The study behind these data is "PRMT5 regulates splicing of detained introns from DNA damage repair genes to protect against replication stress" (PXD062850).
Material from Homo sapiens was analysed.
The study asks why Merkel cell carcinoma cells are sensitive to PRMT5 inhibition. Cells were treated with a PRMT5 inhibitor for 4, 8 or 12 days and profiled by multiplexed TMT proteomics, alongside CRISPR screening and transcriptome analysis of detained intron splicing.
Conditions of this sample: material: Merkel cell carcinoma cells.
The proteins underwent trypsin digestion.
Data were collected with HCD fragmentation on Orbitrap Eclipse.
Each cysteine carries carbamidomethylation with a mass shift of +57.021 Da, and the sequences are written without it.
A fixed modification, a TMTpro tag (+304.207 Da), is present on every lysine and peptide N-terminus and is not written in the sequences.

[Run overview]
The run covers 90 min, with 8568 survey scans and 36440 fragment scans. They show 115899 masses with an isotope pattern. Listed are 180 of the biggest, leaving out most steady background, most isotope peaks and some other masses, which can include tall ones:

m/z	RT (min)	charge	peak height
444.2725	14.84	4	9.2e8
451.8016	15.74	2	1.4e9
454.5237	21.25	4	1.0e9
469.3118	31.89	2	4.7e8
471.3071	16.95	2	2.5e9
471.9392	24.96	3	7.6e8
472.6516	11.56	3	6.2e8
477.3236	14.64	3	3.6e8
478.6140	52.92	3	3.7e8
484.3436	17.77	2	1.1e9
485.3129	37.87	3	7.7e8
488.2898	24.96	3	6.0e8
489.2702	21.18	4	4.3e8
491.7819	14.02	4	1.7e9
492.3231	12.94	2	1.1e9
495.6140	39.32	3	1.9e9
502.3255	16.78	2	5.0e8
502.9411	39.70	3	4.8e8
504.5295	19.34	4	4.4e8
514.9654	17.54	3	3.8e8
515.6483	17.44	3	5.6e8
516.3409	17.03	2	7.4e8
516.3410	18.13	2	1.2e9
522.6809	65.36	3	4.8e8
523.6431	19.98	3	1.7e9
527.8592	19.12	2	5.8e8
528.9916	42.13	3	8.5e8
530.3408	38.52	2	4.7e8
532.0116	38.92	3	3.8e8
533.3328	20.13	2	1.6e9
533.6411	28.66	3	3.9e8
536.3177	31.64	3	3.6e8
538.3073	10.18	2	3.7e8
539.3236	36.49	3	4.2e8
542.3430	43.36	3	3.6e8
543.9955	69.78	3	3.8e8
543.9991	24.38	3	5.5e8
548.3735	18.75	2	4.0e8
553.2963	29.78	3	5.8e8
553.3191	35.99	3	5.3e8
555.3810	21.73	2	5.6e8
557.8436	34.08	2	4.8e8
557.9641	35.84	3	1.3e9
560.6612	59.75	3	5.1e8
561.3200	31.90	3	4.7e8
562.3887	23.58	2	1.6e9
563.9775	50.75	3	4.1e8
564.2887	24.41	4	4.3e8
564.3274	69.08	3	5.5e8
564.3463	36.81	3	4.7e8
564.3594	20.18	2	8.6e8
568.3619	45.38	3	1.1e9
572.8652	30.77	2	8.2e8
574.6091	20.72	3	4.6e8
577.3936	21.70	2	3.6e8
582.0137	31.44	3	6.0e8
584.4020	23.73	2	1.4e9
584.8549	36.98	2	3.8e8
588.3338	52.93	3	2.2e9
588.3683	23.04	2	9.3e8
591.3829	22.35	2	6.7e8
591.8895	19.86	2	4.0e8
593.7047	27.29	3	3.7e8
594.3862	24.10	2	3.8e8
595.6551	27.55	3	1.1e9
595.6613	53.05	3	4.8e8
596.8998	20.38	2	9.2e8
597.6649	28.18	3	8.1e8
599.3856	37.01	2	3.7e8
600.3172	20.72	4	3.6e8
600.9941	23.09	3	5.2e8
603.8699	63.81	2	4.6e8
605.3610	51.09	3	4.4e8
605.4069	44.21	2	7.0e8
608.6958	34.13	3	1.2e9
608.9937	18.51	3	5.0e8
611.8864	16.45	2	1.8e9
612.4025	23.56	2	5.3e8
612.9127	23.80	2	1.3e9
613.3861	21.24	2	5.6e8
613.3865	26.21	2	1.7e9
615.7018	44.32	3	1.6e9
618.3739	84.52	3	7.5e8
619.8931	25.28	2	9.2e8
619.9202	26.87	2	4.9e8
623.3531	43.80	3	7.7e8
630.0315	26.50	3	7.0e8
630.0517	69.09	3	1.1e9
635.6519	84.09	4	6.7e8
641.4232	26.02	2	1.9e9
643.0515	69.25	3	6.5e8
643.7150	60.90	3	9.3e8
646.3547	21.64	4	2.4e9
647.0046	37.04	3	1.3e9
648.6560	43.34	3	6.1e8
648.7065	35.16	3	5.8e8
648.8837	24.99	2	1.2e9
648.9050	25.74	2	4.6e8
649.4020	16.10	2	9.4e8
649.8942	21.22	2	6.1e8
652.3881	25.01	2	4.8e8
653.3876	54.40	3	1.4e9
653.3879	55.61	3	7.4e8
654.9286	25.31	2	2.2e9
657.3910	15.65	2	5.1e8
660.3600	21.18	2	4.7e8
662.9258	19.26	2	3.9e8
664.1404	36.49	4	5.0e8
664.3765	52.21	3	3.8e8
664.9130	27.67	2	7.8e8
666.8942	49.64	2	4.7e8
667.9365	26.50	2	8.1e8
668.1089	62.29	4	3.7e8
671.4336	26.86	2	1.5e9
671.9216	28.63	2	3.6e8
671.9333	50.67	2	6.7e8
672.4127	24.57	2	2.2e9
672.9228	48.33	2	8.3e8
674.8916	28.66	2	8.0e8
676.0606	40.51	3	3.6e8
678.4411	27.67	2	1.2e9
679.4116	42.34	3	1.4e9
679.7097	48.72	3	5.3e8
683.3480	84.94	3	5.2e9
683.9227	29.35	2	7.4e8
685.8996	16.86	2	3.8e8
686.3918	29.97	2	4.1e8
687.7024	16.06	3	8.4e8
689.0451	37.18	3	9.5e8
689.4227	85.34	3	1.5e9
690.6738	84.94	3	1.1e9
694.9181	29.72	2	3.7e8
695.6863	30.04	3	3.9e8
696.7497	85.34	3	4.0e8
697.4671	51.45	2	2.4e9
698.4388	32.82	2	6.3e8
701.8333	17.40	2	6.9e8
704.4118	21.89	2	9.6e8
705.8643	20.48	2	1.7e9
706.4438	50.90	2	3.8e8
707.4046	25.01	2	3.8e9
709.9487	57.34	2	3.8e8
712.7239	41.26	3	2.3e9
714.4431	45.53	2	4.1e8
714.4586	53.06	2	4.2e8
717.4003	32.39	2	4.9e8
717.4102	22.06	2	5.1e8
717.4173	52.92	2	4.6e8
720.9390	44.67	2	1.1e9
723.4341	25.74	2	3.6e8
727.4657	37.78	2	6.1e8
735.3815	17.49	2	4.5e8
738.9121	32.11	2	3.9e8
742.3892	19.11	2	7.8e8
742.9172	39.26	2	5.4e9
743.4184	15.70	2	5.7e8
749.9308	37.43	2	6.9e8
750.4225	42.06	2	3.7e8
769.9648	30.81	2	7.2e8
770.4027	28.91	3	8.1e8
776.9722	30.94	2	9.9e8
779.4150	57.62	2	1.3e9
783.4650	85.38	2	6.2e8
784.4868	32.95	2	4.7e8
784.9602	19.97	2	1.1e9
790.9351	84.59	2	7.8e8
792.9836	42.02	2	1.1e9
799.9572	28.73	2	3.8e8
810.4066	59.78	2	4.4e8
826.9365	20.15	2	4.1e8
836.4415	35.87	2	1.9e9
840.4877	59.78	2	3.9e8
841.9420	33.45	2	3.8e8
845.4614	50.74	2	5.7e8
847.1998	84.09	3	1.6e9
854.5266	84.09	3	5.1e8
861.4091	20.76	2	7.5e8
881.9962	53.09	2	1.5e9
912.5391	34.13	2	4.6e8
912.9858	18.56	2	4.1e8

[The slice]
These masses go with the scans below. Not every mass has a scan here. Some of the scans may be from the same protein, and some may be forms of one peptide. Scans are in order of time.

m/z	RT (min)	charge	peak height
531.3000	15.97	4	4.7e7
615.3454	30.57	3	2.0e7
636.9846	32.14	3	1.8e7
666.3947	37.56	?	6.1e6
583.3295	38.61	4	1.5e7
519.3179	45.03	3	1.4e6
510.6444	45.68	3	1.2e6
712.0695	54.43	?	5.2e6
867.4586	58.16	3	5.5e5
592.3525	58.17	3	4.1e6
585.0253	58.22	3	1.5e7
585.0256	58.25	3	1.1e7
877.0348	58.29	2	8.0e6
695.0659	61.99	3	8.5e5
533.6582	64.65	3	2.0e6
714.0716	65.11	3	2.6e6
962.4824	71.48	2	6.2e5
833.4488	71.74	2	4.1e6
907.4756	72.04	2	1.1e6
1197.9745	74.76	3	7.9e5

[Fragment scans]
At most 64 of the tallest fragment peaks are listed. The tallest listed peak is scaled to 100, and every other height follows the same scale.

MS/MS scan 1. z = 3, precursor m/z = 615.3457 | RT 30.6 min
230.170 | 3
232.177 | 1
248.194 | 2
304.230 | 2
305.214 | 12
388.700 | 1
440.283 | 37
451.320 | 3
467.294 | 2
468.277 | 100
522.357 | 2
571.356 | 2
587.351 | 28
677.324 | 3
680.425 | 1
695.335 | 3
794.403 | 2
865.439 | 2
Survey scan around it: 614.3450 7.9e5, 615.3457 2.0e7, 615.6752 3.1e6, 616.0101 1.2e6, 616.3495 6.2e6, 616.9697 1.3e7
Shortlist:
* DMGSVALDAGTAK (very likely)
From: GPN-loop GTPase 1 (GPN1, Q9HCN4)
Peaks accounted for:
  305.214 cleaved tag
  695.335 b4
  451.320 y1
  677.324 b4-H2O
  865.439 b6
  794.403 b5
  522.357 y2
  680.425 y4

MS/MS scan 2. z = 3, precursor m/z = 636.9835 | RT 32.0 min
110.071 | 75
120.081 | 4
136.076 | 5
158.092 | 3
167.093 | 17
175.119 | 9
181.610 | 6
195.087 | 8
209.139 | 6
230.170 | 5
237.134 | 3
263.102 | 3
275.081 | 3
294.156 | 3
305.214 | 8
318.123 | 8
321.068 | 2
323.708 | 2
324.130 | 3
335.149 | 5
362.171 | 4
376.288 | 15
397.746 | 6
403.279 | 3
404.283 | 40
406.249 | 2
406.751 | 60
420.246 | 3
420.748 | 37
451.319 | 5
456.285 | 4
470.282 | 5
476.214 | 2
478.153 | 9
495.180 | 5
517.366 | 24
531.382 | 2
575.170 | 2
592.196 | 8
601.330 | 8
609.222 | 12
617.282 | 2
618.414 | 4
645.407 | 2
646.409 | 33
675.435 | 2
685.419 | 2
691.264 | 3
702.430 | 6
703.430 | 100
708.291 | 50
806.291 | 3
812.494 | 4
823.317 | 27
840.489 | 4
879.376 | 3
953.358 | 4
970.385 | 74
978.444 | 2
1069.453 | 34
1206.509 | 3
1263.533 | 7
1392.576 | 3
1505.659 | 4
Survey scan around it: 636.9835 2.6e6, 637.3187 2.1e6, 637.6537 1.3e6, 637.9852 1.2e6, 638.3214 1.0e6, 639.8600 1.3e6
Shortlist:
* VLEGHVFDVNCCR (near certain)
From: Proteasomal ATPase-associated factor 1 (PAAF1, Q9BRP4)
Peaks accounted for:
  703.430 b4
  110.071 immonium H
  970.385 y7
  708.291 y5
  404.283 b1
  420.748 b5++
  1069.453 y8
  646.409 b3
  823.317 y6
  517.366 b2
  167.093 GH-CO internal
  376.288 a1
  609.222 y4
  478.153 y3-NH3
  175.119 y1
  592.196 y4-NH3
  305.214 cleaved tag
  318.123 y2-NH3
  195.087 GH internal
  601.330 b8++
  1263.533 y10
  209.139 HV-CO internal
  495.180 y3
  470.282 b6++
  335.149 y2
  362.171 VFD internal
  812.494 a5
  840.489 b5
  1505.659 y12
  953.358 y7-NH3
  120.081 immonium F
  618.414 a3
  1392.576 y11
  158.092 y1-NH3
  691.264 y5-NH3
  275.081 NC internal
  806.291 y6-NH3
  324.130 EGH internal
  1206.509 y9
  294.156 GHV internal
  237.134 HV internal
  263.102 FD internal
  675.435 a4
  685.419 b4-H2O
  321.068 CC internal
  476.214 FDVN internal

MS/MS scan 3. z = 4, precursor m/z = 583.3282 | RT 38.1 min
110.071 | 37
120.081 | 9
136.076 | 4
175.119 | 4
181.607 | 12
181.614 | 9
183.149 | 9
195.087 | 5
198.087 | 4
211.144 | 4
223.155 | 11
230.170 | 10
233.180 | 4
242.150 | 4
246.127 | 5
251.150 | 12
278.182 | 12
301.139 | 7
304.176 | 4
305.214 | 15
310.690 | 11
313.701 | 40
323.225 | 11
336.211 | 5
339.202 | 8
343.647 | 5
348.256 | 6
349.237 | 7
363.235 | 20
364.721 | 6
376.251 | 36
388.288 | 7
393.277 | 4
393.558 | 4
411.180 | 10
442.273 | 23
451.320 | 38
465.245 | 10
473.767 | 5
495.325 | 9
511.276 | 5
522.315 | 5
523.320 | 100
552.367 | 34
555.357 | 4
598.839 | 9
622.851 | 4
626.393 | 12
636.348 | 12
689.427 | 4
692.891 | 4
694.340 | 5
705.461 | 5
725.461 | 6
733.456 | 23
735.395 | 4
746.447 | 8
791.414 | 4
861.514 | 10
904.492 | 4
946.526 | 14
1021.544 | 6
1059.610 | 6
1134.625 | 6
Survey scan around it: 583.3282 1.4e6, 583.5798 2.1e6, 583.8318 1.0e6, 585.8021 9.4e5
Shortlist:
* AFPLQCIHIAEGHTK (near certain)
From: Kinesin-like protein KIF21A (KIF21A, Q7Z4S6)
Peaks accounted for:
  523.320 b2
  451.320 y1
  110.071 immonium H
  376.251 b1
  552.367 y2
  733.456 b4
  305.214 cleaved tag
  946.526 y6
  251.150 IH internal
  636.348 b8++
  223.155 IH-CO internal
  411.180 CIH internal
  861.514 b5
  495.325 a2
  120.081 immonium F
  598.839 y8++
  183.149 PL-CO internal
  746.447 y4
  339.202 PLQ internal
  348.256 a1
  1021.544 b6
  1059.610 y7
  1134.625 b7
  364.721 y4-H2O++
  336.211 y3-H2O++
  473.767 y6++
  705.461 a4
  195.087 GH internal
  242.150 LQ internal
  904.492 y13++
  735.395 y10++
  692.891 b9++
  689.427 y3
  211.144 PL internal

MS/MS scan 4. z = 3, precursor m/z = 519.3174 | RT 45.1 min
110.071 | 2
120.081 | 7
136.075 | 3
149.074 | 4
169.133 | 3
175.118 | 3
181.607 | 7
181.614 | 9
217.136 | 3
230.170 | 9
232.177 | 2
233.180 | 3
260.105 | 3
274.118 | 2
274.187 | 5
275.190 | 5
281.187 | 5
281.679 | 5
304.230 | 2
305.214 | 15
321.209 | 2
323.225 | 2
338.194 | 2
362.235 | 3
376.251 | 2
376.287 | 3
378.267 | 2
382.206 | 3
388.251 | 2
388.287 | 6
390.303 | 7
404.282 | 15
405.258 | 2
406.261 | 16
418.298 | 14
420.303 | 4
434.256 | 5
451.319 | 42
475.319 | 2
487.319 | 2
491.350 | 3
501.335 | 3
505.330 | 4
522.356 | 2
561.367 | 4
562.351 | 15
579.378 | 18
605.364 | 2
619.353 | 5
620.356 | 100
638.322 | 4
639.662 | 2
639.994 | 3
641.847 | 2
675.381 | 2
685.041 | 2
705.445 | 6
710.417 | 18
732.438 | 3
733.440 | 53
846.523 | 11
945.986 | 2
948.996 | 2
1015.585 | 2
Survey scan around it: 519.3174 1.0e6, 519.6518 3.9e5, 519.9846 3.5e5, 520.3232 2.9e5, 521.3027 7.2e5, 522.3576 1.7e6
Shortlist:
* VTDIIMQK (near certain)
From: Kinesin-like protein KIF21A (KIF21A, Q7Z4S6)
Peaks accounted for:
  620.356 b3
  733.440 b4
  451.319 y1
  579.378 y2
  710.417 y3
  404.282 b1
  305.214 cleaved tag
  562.351 y2-NH3
  846.523 b5
  705.445 a4
  281.679 y2-NH3++
  561.367 y2-H2O
  505.330 b2
  376.287 a1
  260.105 MQ internal
  487.319 b2-H2O

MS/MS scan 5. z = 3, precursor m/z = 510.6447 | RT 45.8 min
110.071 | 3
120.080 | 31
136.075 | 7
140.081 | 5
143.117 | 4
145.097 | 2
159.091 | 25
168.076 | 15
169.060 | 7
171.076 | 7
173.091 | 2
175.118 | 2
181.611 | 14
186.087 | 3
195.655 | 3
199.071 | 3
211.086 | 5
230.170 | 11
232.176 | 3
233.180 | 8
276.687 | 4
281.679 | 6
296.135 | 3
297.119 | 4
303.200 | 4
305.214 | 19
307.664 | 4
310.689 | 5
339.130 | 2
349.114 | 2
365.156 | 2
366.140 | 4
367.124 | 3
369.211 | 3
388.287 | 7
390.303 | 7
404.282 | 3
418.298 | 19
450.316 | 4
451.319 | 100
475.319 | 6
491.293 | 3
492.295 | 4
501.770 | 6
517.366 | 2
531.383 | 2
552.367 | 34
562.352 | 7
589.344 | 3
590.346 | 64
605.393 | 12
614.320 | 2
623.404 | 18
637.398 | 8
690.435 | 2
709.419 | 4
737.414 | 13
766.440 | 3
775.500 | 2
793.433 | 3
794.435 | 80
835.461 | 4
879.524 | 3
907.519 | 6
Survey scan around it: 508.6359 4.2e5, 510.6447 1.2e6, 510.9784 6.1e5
Shortlist:
* IGDFGLATK (near certain)
From: Serine/threonine-protein kinase PLK1 (PLK1, P53350)
Peaks accounted for:
  451.319 y1
  794.435 b5
  590.346 b3
  552.367 y2
  120.080 immonium F
  418.298 b1
  305.214 cleaved tag
  623.404 y3
  737.414 b4
  605.393 y3-H2O
  390.303 a1
  562.352 a3
  475.319 b2
  907.519 b6
  709.419 a4
  303.200 y3-H2O++
  276.687 y2++
  879.524 a6
  766.440 a5
  145.097 AT-CO internal
  173.091 AT internal
  775.500 y5-H2O

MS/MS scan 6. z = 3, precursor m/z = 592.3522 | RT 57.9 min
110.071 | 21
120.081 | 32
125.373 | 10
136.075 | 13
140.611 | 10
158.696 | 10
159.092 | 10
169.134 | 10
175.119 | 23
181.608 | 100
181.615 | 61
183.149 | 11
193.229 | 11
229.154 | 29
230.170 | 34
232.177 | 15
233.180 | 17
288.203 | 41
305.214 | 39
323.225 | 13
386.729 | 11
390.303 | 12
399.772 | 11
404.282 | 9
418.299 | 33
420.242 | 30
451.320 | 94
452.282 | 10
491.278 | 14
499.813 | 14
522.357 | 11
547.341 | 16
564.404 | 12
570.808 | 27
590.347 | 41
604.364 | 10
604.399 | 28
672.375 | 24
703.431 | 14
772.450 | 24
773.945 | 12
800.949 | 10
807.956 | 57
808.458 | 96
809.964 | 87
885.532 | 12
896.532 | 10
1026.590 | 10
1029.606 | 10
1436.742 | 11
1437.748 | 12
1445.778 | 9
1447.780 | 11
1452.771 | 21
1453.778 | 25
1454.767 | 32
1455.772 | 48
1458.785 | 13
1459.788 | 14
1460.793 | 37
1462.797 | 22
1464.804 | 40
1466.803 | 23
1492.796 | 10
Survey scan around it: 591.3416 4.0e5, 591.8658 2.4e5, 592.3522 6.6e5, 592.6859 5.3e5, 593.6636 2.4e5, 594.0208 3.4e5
Shortlist:
* ETIEIIDLAK, carrying a sodium ion in place of a proton (+21.982 Da) at an undetermined site (toss-up)
From: Kinesin-like protein KIF21A (KIF21A, Q7Z4S6), if the peptide is right
Peaks accounted for:
  451.320 y1
  305.214 cleaved tag
  772.450 y4
  499.813 y6++
  885.532 y5
  522.357 y2
  386.729 y4++

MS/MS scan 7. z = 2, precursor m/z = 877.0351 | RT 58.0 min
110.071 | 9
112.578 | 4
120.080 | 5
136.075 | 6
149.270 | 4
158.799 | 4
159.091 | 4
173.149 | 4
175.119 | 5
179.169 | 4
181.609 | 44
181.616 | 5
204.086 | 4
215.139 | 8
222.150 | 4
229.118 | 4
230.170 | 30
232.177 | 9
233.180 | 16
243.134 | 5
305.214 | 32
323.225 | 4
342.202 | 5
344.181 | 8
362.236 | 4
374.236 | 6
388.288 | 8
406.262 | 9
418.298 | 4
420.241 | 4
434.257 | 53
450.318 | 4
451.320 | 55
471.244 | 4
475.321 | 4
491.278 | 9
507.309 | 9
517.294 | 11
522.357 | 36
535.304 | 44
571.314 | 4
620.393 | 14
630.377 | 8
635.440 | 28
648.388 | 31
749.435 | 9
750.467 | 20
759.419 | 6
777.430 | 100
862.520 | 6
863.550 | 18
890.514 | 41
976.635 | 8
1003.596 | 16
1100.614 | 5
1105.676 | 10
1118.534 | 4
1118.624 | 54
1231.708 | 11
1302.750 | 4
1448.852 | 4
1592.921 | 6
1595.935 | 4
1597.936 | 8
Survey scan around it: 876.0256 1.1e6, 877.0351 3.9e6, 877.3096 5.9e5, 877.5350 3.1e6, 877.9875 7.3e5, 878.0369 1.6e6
Shortlist:
* ETIEIIDLAK (near certain)
From: Kinesin-like protein KIF21A (KIF21A, Q7Z4S6)
Peaks accounted for:
  777.430 b4
  451.320 y1
  1118.624 b7
  434.257 b1
  535.304 b2
  890.514 b5
  522.357 y2
  305.214 cleaved tag
  648.388 b3
  635.440 y3
  750.467 y4
  863.550 y5
  1003.596 b6
  620.393 a3
  1231.708 b8
  517.294 b2-H2O
  1105.676 y7
  406.262 a1
  507.309 a2
  749.435 a4
  630.377 b3-H2O
  215.139 TI internal
  976.635 y6
  344.181 TIE internal
  862.520 a5
  759.419 b4-H2O
  243.134 IE internal
  342.202 IID internal
  1100.614 b7-H2O
  229.118 ID internal
  1302.750 b9
  471.244 EIID internal

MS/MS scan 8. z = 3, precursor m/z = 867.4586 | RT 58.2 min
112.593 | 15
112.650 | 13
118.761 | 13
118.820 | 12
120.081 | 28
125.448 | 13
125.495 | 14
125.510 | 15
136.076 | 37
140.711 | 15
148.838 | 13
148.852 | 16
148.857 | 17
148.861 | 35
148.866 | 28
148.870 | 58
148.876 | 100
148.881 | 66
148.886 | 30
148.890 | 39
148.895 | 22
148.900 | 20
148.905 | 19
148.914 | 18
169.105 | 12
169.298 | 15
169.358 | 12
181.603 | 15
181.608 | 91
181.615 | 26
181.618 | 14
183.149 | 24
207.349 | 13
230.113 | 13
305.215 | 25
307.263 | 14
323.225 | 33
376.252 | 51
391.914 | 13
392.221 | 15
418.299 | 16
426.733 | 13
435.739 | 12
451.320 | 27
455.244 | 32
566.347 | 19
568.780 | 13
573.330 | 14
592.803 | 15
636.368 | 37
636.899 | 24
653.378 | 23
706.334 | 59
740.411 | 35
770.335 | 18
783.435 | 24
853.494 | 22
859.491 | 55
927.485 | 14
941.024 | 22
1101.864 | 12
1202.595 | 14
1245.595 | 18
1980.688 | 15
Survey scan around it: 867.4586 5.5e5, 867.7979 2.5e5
Shortlist:
* APYFSGSSTFSPTILSSDK (very likely)
From: Kinesin-like protein KIF21A (KIF21A, Q7Z4S6)
Peaks accounted for:
  376.252 b1
  136.076 immonium Y
  636.368 b3
  740.411 y4
  120.081 immonium F
  451.320 y1
  305.215 cleaved tag
  783.435 b4
  653.378 y3
  853.494 y5
  566.347 y2
  927.485 b6
  1202.595 b9

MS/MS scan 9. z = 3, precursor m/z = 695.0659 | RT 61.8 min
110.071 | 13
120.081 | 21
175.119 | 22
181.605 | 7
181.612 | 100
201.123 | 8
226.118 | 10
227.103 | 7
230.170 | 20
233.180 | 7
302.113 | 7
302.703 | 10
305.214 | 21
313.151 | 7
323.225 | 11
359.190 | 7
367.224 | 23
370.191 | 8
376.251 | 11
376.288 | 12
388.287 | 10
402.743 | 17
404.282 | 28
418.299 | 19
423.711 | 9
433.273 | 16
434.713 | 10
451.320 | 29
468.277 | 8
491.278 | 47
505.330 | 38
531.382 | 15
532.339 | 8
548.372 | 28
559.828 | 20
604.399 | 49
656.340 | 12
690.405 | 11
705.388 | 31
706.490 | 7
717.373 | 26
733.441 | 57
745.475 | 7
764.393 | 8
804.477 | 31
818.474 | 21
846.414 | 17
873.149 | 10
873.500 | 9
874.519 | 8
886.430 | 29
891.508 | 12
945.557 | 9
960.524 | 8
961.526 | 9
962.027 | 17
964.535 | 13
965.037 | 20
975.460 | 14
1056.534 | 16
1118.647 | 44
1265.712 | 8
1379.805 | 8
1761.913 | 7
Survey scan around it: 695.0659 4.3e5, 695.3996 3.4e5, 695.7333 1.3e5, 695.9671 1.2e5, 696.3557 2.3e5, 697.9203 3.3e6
Shortlist:
* VWDLFPEADKVR (near certain)
From: Eukaryotic translation initiation factor 3 subunit C-like protein (EIF3CL, B5ME19) (or a close relative)
Peaks accounted for:
  1118.647 y7
  705.388 b3
  404.282 b1
  175.119 y1
  120.081 immonium F
  305.214 cleaved tag
  818.474 b4
  559.828 y7++
  376.288 a1
  1265.712 y8
  706.490 y3

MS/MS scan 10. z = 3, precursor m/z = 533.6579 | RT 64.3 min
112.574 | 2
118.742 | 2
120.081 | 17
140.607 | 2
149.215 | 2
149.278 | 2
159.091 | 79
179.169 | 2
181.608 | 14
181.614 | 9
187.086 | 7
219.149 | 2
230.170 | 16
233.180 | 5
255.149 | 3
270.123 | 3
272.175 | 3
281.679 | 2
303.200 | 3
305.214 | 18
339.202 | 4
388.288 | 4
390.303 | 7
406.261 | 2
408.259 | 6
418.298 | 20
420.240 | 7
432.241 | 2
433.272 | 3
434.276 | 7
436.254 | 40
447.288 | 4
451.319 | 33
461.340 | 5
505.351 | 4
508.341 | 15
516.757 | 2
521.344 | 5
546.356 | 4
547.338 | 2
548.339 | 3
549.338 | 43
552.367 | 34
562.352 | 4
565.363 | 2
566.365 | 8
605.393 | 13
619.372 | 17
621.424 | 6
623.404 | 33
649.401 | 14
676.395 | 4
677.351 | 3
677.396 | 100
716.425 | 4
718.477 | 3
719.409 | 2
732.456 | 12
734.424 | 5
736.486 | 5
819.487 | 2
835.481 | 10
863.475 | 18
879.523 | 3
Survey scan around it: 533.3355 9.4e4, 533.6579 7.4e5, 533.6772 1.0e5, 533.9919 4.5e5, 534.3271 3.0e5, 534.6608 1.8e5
Shortlist:
* MLQWLATK (near certain)
From: Abasic site processing protein HMCES (HMCES, Q96FZ2)
Peaks accounted for:
  677.396 b3
  159.091 immonium W
  549.338 b2
  436.254 b1
  552.367 y2
  451.319 y1
  623.404 y3
  863.475 b4
  305.214 cleaved tag
  649.401 a3
  605.393 y3-H2O
  835.481 a4
  408.259 a1
  736.486 y4
  521.344 a2
  718.477 y4-H2O
  303.200 y3-H2O++

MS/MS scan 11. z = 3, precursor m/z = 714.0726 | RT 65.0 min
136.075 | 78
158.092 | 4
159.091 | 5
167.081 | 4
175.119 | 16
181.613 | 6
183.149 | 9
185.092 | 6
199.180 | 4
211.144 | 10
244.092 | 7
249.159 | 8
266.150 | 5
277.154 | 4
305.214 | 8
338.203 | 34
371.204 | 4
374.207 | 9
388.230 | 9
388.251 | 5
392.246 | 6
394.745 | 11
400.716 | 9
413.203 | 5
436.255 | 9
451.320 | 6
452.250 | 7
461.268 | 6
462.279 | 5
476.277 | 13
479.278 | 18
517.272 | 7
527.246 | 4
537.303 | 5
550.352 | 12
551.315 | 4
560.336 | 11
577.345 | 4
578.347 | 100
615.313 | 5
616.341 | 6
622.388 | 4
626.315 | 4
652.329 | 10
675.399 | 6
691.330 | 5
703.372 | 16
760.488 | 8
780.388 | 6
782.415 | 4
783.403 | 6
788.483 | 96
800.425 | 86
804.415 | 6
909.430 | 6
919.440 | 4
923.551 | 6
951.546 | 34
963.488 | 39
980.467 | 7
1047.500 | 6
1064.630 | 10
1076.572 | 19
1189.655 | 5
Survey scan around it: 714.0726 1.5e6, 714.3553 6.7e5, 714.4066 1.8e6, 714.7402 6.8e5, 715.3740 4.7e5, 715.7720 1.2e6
Shortlist:
* SSVPLYLIYPSVENVR (near certain)
From: Tyrosyl-DNA phosphodiesterase 1 (TDP1, Q9NUW8)
Peaks accounted for:
  578.347 b3
  788.483 b5
  800.425 y7
  136.075 immonium Y
  963.488 y8
  951.546 b6
  1076.572 y9
  479.278 b2
  175.119 y1
  703.372 y6
  550.352 a3
  560.336 b3-H2O
  1064.630 b7
  211.144 PL internal
  388.230 y3
  400.716 y7++
  374.207 PLY internal
  183.149 PL-CO internal
  760.488 a5
  249.159 LY-CO internal
  305.214 cleaved tag
  517.272 y4
  244.092 EN internal
  185.092 PS internal
  392.246 b1
  616.341 y5
  461.268 b2-H2O
  675.399 b4
  923.551 a6
  783.403 y7-NH3
  413.203 PSVE internal
  1189.655 y10
  158.092 y1-NH3
  527.246 PSVEN internal
  277.154 LY internal
  371.204 y3-NH3
  782.415 y7-H2O
  626.315 PSVENV internal
  167.081 PS-H2O internal

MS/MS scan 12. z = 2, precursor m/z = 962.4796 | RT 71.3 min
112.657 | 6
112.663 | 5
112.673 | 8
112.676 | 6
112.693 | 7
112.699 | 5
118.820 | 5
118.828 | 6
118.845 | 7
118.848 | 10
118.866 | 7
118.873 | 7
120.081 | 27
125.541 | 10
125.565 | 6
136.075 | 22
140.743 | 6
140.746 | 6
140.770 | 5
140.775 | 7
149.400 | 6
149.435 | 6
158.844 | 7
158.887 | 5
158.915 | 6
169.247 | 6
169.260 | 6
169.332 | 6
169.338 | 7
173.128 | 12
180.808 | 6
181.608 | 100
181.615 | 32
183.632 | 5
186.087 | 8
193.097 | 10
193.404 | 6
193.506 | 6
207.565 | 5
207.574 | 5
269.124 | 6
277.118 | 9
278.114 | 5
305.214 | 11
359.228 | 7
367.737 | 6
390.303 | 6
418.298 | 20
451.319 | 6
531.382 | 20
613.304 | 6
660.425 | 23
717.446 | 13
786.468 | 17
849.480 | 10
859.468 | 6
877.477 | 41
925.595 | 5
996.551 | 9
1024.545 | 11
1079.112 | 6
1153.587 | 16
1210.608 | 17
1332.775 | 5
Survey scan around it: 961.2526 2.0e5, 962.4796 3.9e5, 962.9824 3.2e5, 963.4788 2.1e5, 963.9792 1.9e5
Shortlist:
* LIEGCFEGYNATVF (near certain)
From: Kinesin-like protein KIF21A (KIF21A, Q7Z4S6)
Peaks accounted for:
  877.477 b5
  120.081 immonium F
  660.425 b3
  136.075 immonium Y
  531.382 b2
  418.298 b1
  1210.608 b8
  1153.587 b7
  717.446 b4
  305.214 cleaved tag
  1024.545 b6
  849.480 a5
  996.551 a6
  390.303 a1
  859.468 b5-H2O

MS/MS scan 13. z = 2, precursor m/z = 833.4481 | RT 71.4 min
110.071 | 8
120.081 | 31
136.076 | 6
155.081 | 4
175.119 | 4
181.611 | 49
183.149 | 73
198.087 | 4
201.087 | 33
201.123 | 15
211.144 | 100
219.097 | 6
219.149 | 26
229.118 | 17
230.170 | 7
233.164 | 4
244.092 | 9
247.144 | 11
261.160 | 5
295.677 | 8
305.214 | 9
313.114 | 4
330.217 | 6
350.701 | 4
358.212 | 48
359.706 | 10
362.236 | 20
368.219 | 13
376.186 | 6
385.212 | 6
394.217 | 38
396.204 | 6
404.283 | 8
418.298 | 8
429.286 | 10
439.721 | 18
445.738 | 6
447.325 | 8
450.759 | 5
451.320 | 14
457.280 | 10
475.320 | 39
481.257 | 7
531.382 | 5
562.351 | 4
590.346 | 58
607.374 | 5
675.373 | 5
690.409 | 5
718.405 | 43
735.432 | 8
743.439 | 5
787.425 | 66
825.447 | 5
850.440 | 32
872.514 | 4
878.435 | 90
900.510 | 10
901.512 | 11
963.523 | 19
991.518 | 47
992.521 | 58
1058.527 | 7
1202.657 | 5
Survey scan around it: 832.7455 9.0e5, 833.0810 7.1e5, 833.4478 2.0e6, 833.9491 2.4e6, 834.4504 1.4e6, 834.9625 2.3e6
Shortlist:
* GIDQCIPLFVEA (near certain)
From: Importin-7 (IPO7, O95373)
Peaks accounted for:
  878.435 b5
  992.521 b6 13C
  590.346 b3
  358.212 PLF internal
  991.518 b6
  718.405 b4
  475.320 b2
  201.087 y2-H2O
  850.440 a5
  120.081 immonium F
  362.236 b1
  963.523 a6
  457.280 PLFV internal
  305.214 cleaved tag
  447.325 a2
  1058.527 y9-H2O
  376.186 FVE internal
  219.097 y2
  675.373 y6
  690.409 a4
  562.351 a3

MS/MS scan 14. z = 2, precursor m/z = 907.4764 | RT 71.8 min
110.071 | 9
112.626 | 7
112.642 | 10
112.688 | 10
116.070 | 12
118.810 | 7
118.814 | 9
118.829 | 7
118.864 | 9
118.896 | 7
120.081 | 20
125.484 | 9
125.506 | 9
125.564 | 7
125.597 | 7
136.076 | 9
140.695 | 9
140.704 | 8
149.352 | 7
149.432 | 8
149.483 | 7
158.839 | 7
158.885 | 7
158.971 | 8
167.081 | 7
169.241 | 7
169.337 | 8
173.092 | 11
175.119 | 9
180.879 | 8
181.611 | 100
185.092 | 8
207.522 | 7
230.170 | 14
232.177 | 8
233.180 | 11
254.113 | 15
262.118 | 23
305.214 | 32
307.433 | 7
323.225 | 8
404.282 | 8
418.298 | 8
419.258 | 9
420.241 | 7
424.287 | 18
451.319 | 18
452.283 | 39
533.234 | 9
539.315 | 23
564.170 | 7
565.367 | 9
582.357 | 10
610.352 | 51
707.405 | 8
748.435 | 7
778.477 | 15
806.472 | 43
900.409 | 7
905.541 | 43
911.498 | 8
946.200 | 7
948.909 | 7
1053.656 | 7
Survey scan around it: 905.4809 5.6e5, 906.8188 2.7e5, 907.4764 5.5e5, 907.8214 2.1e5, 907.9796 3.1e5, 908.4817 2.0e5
Shortlist:
* FSAPVVPSSFNFGGP (near certain)
From: Importin-7 (IPO7, O95373)
Peaks accounted for:
  610.352 b3
  806.472 b5
  905.541 b6
  452.283 b1
  305.214 cleaved tag
  262.118 FGG internal
  539.315 b2
  120.081 immonium F
  424.287 a1
  778.477 a5
  116.070 y1
  173.092 y2
  582.357 a3
  533.234 PSSFN internal
  707.405 b4

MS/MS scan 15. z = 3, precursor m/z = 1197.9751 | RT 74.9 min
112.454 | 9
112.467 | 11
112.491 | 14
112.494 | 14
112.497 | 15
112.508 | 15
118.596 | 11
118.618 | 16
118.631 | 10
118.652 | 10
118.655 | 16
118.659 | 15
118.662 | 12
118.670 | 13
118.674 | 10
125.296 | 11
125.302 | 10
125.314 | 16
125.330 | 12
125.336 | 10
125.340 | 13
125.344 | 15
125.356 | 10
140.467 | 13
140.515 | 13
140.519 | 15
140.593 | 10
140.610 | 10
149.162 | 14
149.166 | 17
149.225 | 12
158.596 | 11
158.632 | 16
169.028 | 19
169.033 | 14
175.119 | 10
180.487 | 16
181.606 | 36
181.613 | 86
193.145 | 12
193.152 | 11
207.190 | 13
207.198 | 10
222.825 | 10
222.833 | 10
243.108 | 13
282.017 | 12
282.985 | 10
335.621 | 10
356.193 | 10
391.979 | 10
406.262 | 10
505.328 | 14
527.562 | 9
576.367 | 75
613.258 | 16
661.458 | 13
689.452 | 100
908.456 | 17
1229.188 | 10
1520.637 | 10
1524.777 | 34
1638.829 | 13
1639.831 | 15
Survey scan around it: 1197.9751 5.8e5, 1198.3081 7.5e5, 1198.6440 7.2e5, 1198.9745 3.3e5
Shortlist:
* TVAIPSGENQINQIALNPTGTFLYAASGNAVR (very likely)
From: Kinesin-like protein KIF21A (KIF21A, Q7Z4S6)
Peaks accounted for:
  689.452 b4
  576.367 b3
  1524.777 y15
  908.456 y9
  613.258 PSGENQ internal
  1639.831 y16 13C
  505.328 b2
  661.458 a4
  1638.829 y16
  243.108 GNA internal
  406.262 b1
  175.119 y1
  356.193 NQI internal

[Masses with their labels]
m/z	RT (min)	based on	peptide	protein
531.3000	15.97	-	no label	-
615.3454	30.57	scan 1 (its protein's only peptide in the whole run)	DMGSVALDAGTAK	GPN1 (rests on one peptide)
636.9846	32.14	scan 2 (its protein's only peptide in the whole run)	VLEGHVFDVNCCR	PAAF1 (rests on one peptide)
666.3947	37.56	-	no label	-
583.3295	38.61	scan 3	AFPLQCIHIAEGHTK	KIF21A
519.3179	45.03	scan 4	VTDIIMQK	KIF21A
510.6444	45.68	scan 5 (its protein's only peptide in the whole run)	IGDFGLATK	PLK1 (rests on one peptide)
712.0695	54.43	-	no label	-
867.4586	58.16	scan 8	APYFSGSSTFSPTILSSDK	KIF21A
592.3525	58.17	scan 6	ETIEIIDLAK and a sodium ion in place of a proton (+21.982 Da), position not fixed by the fragments (only a guess)	KIF21A, if the peptide is right
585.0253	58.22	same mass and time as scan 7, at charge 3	ETIEIIDLAK	KIF21A
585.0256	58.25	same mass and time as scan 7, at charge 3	ETIEIIDLAK	KIF21A
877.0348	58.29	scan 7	ETIEIIDLAK	KIF21A
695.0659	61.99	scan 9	VWDLFPEADKVR	EIF3CL (or a close relative)
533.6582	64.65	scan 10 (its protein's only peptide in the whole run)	MLQWLATK	HMCES (rests on one peptide)
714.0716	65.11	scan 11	SSVPLYLIYPSVENVR	TDP1
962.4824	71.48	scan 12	LIEGCFEGYNATVF	KIF21A
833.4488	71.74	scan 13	GIDQCIPLFVEA	IPO7
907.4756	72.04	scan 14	FSAPVVPSSFNFGGP	IPO7
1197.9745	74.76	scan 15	TVAIPSGENQINQIALNPTGTFLYAASGNAVR	KIF21A

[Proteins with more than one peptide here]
- Scans 3, 4, 7, 8, 12 and 15: 6 peptides of Kinesin-like protein KIF21A (KIF21A, Q7Z4S6). These scans cover residues 72-85, 514-542, 930-937, 1334-1348 and 1444-1475 of its 1674 residues. Scan 6 may belong here too.
- Scans 13 and 14: 2 peptides of Importin-7 (IPO7, O95373). These scans cover residues 753-764 and 1019-1033 of its 1038 residues.